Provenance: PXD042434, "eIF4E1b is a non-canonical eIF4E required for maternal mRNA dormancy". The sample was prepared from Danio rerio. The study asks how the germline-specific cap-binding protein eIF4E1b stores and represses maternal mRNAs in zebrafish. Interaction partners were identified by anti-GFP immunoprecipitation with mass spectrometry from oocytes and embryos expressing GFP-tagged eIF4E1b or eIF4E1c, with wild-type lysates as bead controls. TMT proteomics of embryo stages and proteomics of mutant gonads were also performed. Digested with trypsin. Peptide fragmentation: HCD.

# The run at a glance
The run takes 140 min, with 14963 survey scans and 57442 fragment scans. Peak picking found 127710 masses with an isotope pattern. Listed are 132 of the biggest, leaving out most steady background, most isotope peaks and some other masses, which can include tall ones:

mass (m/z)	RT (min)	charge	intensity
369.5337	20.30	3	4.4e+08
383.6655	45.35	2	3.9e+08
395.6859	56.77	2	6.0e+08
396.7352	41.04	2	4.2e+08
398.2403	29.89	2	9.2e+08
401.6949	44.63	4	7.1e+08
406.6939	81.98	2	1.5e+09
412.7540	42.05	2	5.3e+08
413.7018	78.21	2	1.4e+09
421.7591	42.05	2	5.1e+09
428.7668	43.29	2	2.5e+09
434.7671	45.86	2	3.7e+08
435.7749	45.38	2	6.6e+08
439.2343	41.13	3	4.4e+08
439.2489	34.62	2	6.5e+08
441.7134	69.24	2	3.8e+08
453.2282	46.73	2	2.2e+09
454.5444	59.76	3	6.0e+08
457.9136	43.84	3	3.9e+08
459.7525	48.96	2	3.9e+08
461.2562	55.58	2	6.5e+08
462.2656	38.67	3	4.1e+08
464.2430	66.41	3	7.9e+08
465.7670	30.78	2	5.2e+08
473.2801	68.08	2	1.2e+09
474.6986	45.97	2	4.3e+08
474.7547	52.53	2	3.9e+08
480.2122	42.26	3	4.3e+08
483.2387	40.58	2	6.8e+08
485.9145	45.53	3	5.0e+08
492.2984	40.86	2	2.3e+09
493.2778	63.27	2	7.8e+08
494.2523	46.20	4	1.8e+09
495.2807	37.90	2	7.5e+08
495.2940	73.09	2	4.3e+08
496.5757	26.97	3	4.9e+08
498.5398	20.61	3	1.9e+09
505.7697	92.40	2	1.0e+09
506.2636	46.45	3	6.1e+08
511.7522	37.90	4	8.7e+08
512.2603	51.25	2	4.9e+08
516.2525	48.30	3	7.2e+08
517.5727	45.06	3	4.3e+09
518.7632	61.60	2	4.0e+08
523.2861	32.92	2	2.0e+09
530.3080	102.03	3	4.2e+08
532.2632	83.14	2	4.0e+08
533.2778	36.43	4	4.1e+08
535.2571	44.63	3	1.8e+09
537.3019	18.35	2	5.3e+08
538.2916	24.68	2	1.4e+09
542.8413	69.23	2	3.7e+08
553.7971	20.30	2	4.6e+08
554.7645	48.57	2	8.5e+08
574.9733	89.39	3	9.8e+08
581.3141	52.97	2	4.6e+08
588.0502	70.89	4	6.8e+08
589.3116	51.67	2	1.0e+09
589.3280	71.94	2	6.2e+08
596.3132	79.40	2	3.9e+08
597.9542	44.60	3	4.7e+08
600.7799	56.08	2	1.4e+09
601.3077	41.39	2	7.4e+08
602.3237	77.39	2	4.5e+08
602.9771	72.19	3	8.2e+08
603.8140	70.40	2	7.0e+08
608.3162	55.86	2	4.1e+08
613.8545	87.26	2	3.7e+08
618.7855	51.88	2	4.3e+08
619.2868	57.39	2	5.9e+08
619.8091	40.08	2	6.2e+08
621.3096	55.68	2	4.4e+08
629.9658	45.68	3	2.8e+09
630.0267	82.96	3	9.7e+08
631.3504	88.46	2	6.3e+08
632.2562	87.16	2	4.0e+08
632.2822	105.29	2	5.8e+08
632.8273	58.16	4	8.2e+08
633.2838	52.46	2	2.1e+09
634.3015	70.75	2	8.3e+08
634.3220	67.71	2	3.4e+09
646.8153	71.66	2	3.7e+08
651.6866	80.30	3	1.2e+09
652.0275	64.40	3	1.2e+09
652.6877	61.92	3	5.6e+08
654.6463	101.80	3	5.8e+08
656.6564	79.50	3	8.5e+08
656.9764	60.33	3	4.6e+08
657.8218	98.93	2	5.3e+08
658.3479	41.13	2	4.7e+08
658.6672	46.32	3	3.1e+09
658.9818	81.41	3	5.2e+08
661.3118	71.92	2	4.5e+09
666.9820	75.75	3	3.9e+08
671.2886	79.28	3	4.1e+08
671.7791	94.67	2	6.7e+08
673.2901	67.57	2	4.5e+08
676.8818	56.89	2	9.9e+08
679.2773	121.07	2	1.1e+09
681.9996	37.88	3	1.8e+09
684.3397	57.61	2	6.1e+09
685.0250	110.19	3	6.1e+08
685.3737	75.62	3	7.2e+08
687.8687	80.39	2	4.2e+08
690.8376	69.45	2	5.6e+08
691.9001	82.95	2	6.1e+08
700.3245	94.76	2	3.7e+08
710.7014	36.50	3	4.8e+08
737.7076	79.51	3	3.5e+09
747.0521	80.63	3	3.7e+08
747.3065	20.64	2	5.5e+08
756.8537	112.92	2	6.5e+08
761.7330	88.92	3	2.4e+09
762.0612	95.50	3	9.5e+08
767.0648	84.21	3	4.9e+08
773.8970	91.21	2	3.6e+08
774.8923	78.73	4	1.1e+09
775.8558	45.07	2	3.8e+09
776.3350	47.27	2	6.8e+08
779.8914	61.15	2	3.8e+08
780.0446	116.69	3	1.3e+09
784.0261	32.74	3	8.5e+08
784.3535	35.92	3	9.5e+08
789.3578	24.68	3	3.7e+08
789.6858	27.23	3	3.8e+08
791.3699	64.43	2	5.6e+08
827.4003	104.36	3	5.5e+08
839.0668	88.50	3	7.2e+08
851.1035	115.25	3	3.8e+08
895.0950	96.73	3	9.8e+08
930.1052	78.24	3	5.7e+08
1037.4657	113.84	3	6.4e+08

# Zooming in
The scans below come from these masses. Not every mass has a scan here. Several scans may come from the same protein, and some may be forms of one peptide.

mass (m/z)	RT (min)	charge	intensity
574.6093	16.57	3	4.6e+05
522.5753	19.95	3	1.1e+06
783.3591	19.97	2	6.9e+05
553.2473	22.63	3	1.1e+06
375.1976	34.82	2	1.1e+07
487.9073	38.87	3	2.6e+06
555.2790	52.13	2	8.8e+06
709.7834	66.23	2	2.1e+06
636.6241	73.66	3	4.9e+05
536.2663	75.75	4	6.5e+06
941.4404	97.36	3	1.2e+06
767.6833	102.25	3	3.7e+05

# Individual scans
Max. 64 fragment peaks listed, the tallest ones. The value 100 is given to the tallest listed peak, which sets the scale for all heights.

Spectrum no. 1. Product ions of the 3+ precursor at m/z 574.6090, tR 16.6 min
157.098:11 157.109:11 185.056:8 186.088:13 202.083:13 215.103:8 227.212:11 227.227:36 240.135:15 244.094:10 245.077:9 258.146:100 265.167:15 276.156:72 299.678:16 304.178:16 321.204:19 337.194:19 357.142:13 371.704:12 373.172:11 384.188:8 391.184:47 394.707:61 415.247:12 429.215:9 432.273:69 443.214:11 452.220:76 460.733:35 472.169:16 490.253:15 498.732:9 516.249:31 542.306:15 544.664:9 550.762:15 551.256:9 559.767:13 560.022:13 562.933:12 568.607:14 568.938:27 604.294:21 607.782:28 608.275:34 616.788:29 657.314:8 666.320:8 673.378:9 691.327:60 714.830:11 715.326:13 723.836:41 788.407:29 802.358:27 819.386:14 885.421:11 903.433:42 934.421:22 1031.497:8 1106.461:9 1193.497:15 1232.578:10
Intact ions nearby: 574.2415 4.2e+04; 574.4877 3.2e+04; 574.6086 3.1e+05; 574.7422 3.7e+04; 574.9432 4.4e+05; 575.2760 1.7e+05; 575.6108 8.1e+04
Fragment annotation: [(202.083, "int. SN"), (215.103, "int. VD"), (244.094, "int. DQ"), (245.077, "int. DE"), (258.146, "y2-18"), (265.167, "b4^2"), (276.156, "y2"), (299.678, "b5-18^2"), (304.178, "b2"), (337.194, "b6^2"), (357.142, "int. PSGD"), (373.172, "y3-18"), (391.184, "y3"), (394.707, "b7^2"), (415.247, "b3-17"), (432.273, "b3"), (443.214, "b8-18^2"), (452.220, "b8^2"), (472.169, "int. PSGDD"), (490.253, "y4"), (516.249, "b9^2"), (550.762, "b10-18^2"), (551.256, "b10-17^2"), (559.767, "b10^2"), (568.607, "precursor-18^3"), (568.938, "precursor-17^3"), (604.294, "y5"), (607.782, "b11-18^2"), (608.275, "b11-17^2"), (616.788, "b11^2"), (657.314, "b12-18^2"), (666.320, "b12^2"), (673.378, "b6"), (691.327, "y6"), (714.830, "b13-18^2"), (715.326, "b13-17^2"), (723.836, "b13^2"), (788.407, "b7"), (802.358, "y7-17"), (819.386, "y7"), (885.421, "b8-18"), (903.433, "b8"), (934.421, "y8"), (1031.497, "b9"), (1106.461, "y10"), (1193.497, "y11"), (1232.578, "b11")]
Putative IDs:
* RFKPSGDDQSNVDEK, probability 99%
Protein: Zinc finger protein 346 (znf346, A2RV29)

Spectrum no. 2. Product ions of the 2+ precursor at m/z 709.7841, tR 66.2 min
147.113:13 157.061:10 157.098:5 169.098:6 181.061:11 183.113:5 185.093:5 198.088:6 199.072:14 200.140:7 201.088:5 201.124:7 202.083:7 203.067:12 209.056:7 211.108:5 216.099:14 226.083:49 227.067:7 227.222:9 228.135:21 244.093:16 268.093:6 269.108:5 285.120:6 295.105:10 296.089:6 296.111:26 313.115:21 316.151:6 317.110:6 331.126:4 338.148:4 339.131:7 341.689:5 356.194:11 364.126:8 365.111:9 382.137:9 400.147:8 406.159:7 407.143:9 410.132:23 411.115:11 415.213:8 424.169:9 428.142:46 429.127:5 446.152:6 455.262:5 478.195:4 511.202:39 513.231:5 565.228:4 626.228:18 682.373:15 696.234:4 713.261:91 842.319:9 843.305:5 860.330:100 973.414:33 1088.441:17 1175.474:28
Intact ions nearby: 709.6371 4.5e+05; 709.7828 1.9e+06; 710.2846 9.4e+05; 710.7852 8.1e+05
Fragment annotation: [(147.113, "y1"), (202.083, "int. NS"), (203.067, "int. SD"), (216.099, "a2"), (226.083, "b2-18"), (227.067, "b2-17"), (244.093, "b2"), (296.111, "y2"), (313.115, "b3-18"), (316.151, "int. SDL"), (317.110, "int. NSD"), (331.126, "b3"), (406.159, "y3-18"), (407.143, "y3-17"), (424.169, "y3"), (428.142, "b4-18"), (429.127, "b4-17"), (446.152, "b4"), (511.202, "y4"), (626.228, "y5"), (696.234, "y6-17"), (713.261, "y6"), (842.319, "y7-18"), (843.305, "y7-17"), (860.330, "y7"), (973.414, "y8"), (1088.441, "y9"), (1175.474, "y10")]
Putative IDs:
* ENSDLFSDSQC[+45.9877]K, probability 90%
Protein: Zinc finger protein 346 (znf346, A2RV29)

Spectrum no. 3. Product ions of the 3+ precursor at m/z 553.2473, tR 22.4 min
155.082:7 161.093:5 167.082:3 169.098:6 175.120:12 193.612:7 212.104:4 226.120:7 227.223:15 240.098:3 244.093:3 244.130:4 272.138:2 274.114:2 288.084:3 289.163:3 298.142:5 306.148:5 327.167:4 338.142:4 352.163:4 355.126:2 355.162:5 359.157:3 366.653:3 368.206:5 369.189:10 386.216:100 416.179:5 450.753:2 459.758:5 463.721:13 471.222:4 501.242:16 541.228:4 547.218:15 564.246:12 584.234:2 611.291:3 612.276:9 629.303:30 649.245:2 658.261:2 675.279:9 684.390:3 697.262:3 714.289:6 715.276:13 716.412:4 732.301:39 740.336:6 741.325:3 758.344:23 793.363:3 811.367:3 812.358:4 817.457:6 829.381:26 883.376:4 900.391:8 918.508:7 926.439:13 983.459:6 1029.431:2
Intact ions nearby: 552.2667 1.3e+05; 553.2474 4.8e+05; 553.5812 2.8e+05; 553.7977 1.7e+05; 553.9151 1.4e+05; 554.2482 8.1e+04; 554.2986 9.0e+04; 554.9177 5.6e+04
Fragment annotation: [(155.082, "int. GP"), (169.098, "int. PA"), (175.120, "y1"), (193.612, "y3^2"), (212.104, "int. PN"), (226.120, "b2-18"), (244.093, "int. QD"), (244.130, "b2"), (272.138, "y2-17"), (274.114, "b5^2"), (288.084, "int. DDG"), (289.163, "y2"), (298.142, "int. PAE"), (306.148, "y5-18^2"), (338.142, "b6^2"), (355.162, "int. GPAE"), (359.157, "b3"), (366.653, "b7^2"), (368.206, "y3-18"), (369.189, "y3-17"), (386.216, "y3"), (416.179, "b4"), (463.721, "y8^2"), (501.242, "y4"), (541.228, "int. PAEQD"), (547.218, "b5"), (611.291, "y5-18"), (612.276, "y5-17"), (629.303, "y5"), (675.279, "b6"), (714.289, "b7-18"), (715.276, "b7-17"), (732.301, "b7"), (740.336, "y6-18"), (741.325, "y6-17"), (758.344, "y6"), (811.367, "y7-18"), (812.358, "y7-17"), (829.381, "y7"), (900.391, "b9"), (926.439, "y8"), (983.459, "y9"), (1029.431, "b10")]
Putative IDs:
* KDDGMQGPAEQDPNR, probability 99%
Protein: Zinc finger protein 346 (znf346, A2RV29)

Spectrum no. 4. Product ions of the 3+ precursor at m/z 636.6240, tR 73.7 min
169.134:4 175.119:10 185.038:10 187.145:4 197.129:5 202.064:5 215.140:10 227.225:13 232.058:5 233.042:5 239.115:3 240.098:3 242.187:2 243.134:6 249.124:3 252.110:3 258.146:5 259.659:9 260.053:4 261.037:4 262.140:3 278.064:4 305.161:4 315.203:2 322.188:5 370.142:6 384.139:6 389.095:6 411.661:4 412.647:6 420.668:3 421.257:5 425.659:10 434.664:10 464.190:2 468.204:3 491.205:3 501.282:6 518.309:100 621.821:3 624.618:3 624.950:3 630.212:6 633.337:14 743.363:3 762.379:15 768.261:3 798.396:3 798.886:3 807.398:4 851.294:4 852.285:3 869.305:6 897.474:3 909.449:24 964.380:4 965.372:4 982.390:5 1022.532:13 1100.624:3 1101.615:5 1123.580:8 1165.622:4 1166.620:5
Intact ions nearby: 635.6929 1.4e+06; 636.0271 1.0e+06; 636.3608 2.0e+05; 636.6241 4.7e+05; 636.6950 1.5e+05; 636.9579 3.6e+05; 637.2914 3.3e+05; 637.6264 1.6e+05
Fragment annotation: [(169.134, "int. PV-28"), (175.119, "y1"), (187.145, "int. TL-28"), (197.129, "int. PV"), (215.140, "int. TL"), (239.115, "int. HT"), (252.110, "int. NH"), (259.659, "y4^2"), (260.053, "b2-18"), (261.037, "b2-17"), (278.064, "b2"), (305.161, "y2-17"), (322.188, "y2"), (384.139, "b6-18^2"), (389.095, "b3-17"), (421.257, "y3"), (434.664, "b7-18^2"), (491.205, "b8-18^2"), (501.282, "y4-17"), (518.309, "y4"), (621.821, "y10-18^2"), (630.212, "b5-18"), (633.337, "y5"), (743.363, "y12-17^2"), (762.379, "y6"), (768.261, "b6-17"), (807.398, "y13-17^2"), (869.305, "b7-17"), (909.449, "y7"), (982.390, "b8-17"), (1022.532, "y8"), (1123.580, "y9")]
Putative IDs:
* QC[+45.9877]QQNHTLFEDPVFR, probability 90%
Protein: Calpain-5a (capn5a, A0JMG3)

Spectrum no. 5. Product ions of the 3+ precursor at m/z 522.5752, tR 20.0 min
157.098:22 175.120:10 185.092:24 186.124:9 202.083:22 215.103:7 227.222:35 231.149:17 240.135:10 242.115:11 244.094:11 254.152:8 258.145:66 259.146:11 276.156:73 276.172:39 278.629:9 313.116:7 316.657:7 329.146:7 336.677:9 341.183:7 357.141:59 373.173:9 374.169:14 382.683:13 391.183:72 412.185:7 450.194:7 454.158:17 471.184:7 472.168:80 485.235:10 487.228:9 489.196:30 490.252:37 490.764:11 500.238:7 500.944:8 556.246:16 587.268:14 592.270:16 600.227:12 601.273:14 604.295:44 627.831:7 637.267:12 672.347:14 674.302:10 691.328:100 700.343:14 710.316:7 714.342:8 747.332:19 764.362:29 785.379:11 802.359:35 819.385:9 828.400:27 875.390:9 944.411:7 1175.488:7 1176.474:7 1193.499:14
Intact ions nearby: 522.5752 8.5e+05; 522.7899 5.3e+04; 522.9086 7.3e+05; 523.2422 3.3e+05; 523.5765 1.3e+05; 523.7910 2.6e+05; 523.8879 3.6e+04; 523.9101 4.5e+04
Relative to scan 1, the neutral mass is about 156.10 Da lighter. The peaks in common include that scan's y2, y3, y4, y5, y6, y7 and y11. Shifted by that mass, divided by the ion's charge: that scan's b3 to 276.172 (b2 here), b6^2 to 259.146 (b5^2 here), b7^2 to 316.657 (b6^2 here), b8 to 747.332 (b7 here), b8^2 to 374.169 (b7^2 here).
Fragment annotation: [(157.098, "int. PS-28"), (185.092, "int. PS"), (202.083, "int. SN"), (215.103, "int. VD"), (242.115, "int. PSG"), (244.094, "int. DQ"), (258.145, "y2-18"), (259.146, "b5^2"), (276.156, "y2"), (276.172, "b2"), (316.657, "b6^2"), (329.146, "int. NVD"), (357.141, "int. PSGD"), (373.173, "y3-18"), (374.169, "b7^2"), (391.183, "y3"), (472.168, "int. PSGDD"), (490.252, "y4"), (587.268, "y5-17"), (600.227, "int. PSGDDQ"), (604.295, "y5"), (637.267, "b12-17^2"), (674.302, "y6-17"), (691.328, "y6"), (747.332, "b7"), (802.359, "y7-17"), (819.385, "y7"), (875.390, "b8"), (944.411, "b9-18"), (1175.488, "y11-18"), (1176.474, "y11-17"), (1193.499, "y11")]
Putative IDs:
* FKPSGDDQSNVDEK, probability 99%
Protein: Zinc finger protein 346 (znf346, A2RV29)

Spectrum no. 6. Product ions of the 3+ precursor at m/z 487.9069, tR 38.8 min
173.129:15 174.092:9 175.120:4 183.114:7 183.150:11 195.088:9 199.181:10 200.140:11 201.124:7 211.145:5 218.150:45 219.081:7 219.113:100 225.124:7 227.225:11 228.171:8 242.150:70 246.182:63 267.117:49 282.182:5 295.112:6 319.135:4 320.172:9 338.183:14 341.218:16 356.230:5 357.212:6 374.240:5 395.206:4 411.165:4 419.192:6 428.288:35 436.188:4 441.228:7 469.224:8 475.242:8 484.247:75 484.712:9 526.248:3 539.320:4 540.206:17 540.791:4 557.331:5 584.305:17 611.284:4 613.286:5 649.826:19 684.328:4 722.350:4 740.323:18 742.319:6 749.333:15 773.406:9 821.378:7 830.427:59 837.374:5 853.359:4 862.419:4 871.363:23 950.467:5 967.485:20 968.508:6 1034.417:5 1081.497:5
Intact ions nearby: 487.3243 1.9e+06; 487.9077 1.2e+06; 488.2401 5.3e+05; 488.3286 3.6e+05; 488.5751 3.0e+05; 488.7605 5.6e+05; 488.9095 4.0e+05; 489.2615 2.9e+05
Fragment annotation: [(200.140, "y2-18"), (201.124, "y2-17"), (218.150, "y2"), (267.117, "a2"), (282.182, "int. PIA"), (295.112, "b2"), (320.172, "int. SIH-18"), (338.183, "int. SIH"), (395.206, "int. SIHG"), (411.165, "int. HGSE"), (428.288, "y4"), (469.224, "int. MSIH"), (475.242, "y9-18^2"), (484.247, "y9^2"), (539.320, "y5-18"), (540.791, "y10^2"), (557.331, "y5"), (584.305, "y11^2"), (649.826, "y12^2"), (773.406, "y7"), (830.427, "y8"), (950.467, "y9-17"), (967.485, "y9")]
Putative IDs:
* YMSIHGSEEPIAK, probability 99%
Protein: Zinc finger protein 346 (znf346, A2RV29)

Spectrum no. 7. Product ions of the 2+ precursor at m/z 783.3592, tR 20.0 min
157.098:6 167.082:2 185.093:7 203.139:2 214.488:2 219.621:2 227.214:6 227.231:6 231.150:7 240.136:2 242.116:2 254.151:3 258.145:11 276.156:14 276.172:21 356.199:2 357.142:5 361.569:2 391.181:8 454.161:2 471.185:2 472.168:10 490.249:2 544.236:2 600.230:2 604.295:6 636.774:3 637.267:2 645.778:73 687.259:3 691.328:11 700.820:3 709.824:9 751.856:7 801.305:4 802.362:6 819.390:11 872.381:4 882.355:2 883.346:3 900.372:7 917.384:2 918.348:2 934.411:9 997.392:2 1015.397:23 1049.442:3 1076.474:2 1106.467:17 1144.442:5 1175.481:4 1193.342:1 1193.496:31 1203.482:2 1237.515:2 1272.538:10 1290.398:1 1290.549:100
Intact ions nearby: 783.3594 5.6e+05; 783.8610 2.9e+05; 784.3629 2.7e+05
Same neutral mass as scan 5, in a different charge state and at about the same time. Recurring here: that scan's b2, y2, y3, y4, y5, y6, y7 and y11.
Fragment annotation: [(157.098, "int. PS-28"), (167.082, "int. PS-18"), (185.093, "int. PS"), (242.116, "int. PSG"), (258.145, "y2-18"), (276.156, "y2"), (276.172, "b2"), (356.199, "b3-17"), (357.142, "int. PSGD"), (391.181, "y3"), (472.168, "int. PSGDD"), (490.249, "y4"), (600.230, "int. PSGDDQ"), (604.295, "y5"), (636.774, "b12-18^2"), (637.267, "b12-17^2"), (645.778, "b12^2"), (691.328, "y6"), (700.820, "y13-18^2"), (709.824, "y13^2"), (802.362, "y7-17"), (819.390, "y7"), (917.384, "y8-17"), (934.411, "y8"), (1049.442, "y9"), (1076.474, "b10"), (1106.467, "y10"), (1175.481, "y11-18"), (1193.496, "y11"), (1272.538, "b12-18"), (1290.549, "b12")]
Putative IDs:
* FKPSGDDQSNVDEK, probability 99%
Protein: Zinc finger protein 346 (znf346, A2RV29)

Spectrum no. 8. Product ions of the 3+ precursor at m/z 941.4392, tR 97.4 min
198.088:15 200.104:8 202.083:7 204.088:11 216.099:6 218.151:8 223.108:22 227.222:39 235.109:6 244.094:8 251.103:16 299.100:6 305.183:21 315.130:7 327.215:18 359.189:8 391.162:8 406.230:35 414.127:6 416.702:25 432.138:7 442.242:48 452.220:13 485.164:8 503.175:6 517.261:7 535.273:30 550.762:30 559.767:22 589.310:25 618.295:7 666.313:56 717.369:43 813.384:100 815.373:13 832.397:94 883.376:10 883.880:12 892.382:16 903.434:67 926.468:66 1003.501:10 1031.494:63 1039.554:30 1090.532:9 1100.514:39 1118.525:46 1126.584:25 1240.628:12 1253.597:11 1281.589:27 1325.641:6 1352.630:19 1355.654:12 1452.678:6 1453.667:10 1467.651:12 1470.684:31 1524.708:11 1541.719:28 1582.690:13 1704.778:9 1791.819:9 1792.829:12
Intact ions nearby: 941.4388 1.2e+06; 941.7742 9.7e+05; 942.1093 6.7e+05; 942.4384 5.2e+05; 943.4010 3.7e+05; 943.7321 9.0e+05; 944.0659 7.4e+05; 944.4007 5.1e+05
Fragment annotation: [(198.088, "int. QS-18"), (200.104, "int. AQ"), (202.083, "int. NS"), (216.099, "int. QS"), (218.151, "y2"), (223.108, "int. SY-28"), (235.109, "int. YA"), (244.094, "int. QD"), (251.103, "int. SY"), (305.183, "y3"), (315.130, "int. QDA"), (327.215, "b3"), (359.189, "b6^2"), (391.162, "int. DFQ"), (406.230, "y4"), (416.702, "b7^2"), (432.138, "int. DDNS"), (442.242, "b4"), (452.220, "b8^2"), (517.261, "y5-18"), (535.273, "y5"), (550.762, "b10-18^2"), (559.767, "b10^2"), (589.310, "b5"), (666.313, "y6"), (717.369, "b6"), (813.384, "y7"), (815.373, "b7-17"), (832.397, "b7"), (883.376, "b16-18^2"), (883.880, "b16-18^2 13C"), (892.382, "b16^2"), (903.434, "b8"), (926.468, "y8"), (1003.501, "a9"), (1031.494, "b9"), (1039.554, "y9"), (1090.532, "a10"), (1100.514, "b10-18"), (1118.525, "b10"), (1126.584, "y10"), (1240.628, "y11"), (1253.597, "a11"), (1281.589, "b11"), (1352.630, "b12"), (1355.654, "y12"), (1452.678, "y13-18"), (1453.667, "y13-17"), (1467.651, "b13"), (1470.684, "y13"), (1541.719, "y14"), (1582.690, "b14"), (1704.778, "y15"), (1791.819, "y16"), (1792.829, "y16 13C")]
Putative IDs:
* RAVDFQDAQSYADDNSLLFMETSAK, probability 99%
Protein: a variant or close relative of small monomeric GTPase (rab5c, Q7ZVP2)

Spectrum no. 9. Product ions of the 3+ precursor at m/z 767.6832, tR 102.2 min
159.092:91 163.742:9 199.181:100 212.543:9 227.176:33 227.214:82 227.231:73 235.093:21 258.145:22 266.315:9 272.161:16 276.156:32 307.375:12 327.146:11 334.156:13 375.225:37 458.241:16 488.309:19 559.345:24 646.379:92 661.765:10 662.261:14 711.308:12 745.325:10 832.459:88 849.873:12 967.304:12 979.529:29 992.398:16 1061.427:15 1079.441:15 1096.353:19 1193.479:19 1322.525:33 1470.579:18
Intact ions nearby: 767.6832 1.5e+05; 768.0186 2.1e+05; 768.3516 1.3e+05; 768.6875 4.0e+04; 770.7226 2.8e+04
Fragment annotation: [(159.092, "Imm-W"), (199.181, "a2"), (227.176, "b2"), (258.145, "y2-18"), (272.161, "int. SAL"), (276.156, "y2"), (334.156, "int. FW"), (375.225, "y3"), (458.241, "int. WSAL"), (488.309, "y4"), (559.345, "y5"), (646.379, "y6"), (661.765, "b11^2"), (745.325, "b6-18"), (832.459, "y7"), (979.529, "y8"), (992.398, "b8"), (1061.427, "b9-18"), (1079.441, "b9"), (1193.479, "b10"), (1322.525, "b11")]
Putative IDs:
* LIYC[+45.9877]HSNDSNEFWSALVEK, probability 90%
Protein: Calpain-5a (capn5a, A0JMG3)

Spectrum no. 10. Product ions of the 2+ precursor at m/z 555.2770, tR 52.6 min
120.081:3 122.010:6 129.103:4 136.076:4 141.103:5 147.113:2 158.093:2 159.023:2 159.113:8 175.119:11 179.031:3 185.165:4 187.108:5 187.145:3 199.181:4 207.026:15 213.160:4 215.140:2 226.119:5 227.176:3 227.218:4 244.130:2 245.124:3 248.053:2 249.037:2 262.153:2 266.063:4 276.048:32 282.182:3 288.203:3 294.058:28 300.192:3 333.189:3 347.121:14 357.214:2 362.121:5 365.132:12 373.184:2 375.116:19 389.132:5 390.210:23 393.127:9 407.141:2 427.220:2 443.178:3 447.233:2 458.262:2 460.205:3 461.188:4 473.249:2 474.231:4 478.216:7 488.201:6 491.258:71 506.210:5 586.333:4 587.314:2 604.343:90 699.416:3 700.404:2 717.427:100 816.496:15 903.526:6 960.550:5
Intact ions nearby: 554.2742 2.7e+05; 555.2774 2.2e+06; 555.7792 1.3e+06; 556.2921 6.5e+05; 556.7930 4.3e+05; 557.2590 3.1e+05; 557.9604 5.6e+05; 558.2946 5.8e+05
Fragment annotation: [(122.010, "a1"), (158.093, "y1-17"), (159.113, "int. SV-28"), (175.119, "y1"), (179.031, "a2"), (185.165, "int. VL-28"), (187.108, "int. SV"), (187.145, "int. IT-28"), (199.181, "int. LI-28"), (207.026, "b2"), (213.160, "int. VL"), (215.140, "int. IT"), (226.119, "int. GSV-18"), (227.176, "int. LI"), (244.130, "int. GSV"), (245.124, "y2-17"), (262.153, "y2"), (266.063, "a3"), (276.048, "b3-18"), (282.182, "int. SVL-18"), (294.058, "b3"), (300.192, "int. SVL"), (333.189, "y3"), (357.214, "int. GSVL"), (365.132, "a4"), (373.184, "y4-17"), (375.116, "b4-18"), (390.210, "y4"), (393.127, "b4"), (473.249, "y5-18"), (474.231, "y5-17"), (478.216, "a5"), (488.201, "b5-18"), (491.258, "y5"), (506.210, "b5"), (586.333, "y6-18"), (587.314, "y6-17"), (604.343, "y6"), (699.416, "y7-18"), (700.404, "y7-17"), (717.427, "y7"), (816.496, "y8"), (903.526, "y9"), (960.550, "y10")]
Putative IDs:
* C[+45.9877]GSVLITGASR, probability 90%
Protein: Uncharacterized protein LOC550490 (zgc:86794, Q568E7)

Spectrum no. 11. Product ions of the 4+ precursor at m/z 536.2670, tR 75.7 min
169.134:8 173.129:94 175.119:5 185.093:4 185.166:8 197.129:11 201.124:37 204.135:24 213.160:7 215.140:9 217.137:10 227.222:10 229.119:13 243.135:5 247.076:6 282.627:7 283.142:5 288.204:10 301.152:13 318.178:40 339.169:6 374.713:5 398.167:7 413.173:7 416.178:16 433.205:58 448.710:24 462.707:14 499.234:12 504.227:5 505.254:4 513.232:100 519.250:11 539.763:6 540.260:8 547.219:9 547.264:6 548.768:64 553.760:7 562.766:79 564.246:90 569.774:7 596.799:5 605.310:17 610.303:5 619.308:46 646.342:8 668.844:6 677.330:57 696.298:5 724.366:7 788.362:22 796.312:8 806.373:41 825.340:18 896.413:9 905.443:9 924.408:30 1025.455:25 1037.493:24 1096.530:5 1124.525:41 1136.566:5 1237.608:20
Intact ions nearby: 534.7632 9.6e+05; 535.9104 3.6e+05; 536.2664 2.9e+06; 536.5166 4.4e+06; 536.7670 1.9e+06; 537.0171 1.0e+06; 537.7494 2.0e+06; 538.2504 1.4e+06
Fragment annotation: none made
Putative IDs: no peptide assigned

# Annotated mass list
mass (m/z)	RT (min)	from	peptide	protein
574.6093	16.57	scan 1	RFKPSGDDQSNVDEK	znf346
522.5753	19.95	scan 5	FKPSGDDQSNVDEK	znf346
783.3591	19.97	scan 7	FKPSGDDQSNVDEK	znf346
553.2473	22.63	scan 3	KDDGMQGPAEQDPNR	znf346
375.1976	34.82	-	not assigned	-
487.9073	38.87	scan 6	YMSIHGSEEPIAK	znf346
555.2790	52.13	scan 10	C[+45.9877]GSVLITGASR	Uncharacterized protein LOC550490 (Q568E7)
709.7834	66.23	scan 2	ENSDLFSDSQC[+45.9877]K	znf346
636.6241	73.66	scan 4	QC[+45.9877]QQNHTLFEDPVFR	capn5a
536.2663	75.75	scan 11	not assigned	-
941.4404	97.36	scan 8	RAVDFQDAQSYADDNSLLFMETSAK	a variant or close relative of rab5c
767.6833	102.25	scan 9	LIYC[+45.9877]HSNDSNEFWSALVEK	capn5a

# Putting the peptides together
- Scans 1, 2, 3, 5, 6 and 7: 5 peptides of Zinc finger protein 346 (znf346, A2RV29). These scans cover residues 47-58, 86-113 and 166-180 of its 301 residues.
- Scans 4 and 9: 2 peptides of Calpain-5a (capn5a, A0JMG3). These scans cover residues 19-33 and 147-165 of its 639 residues.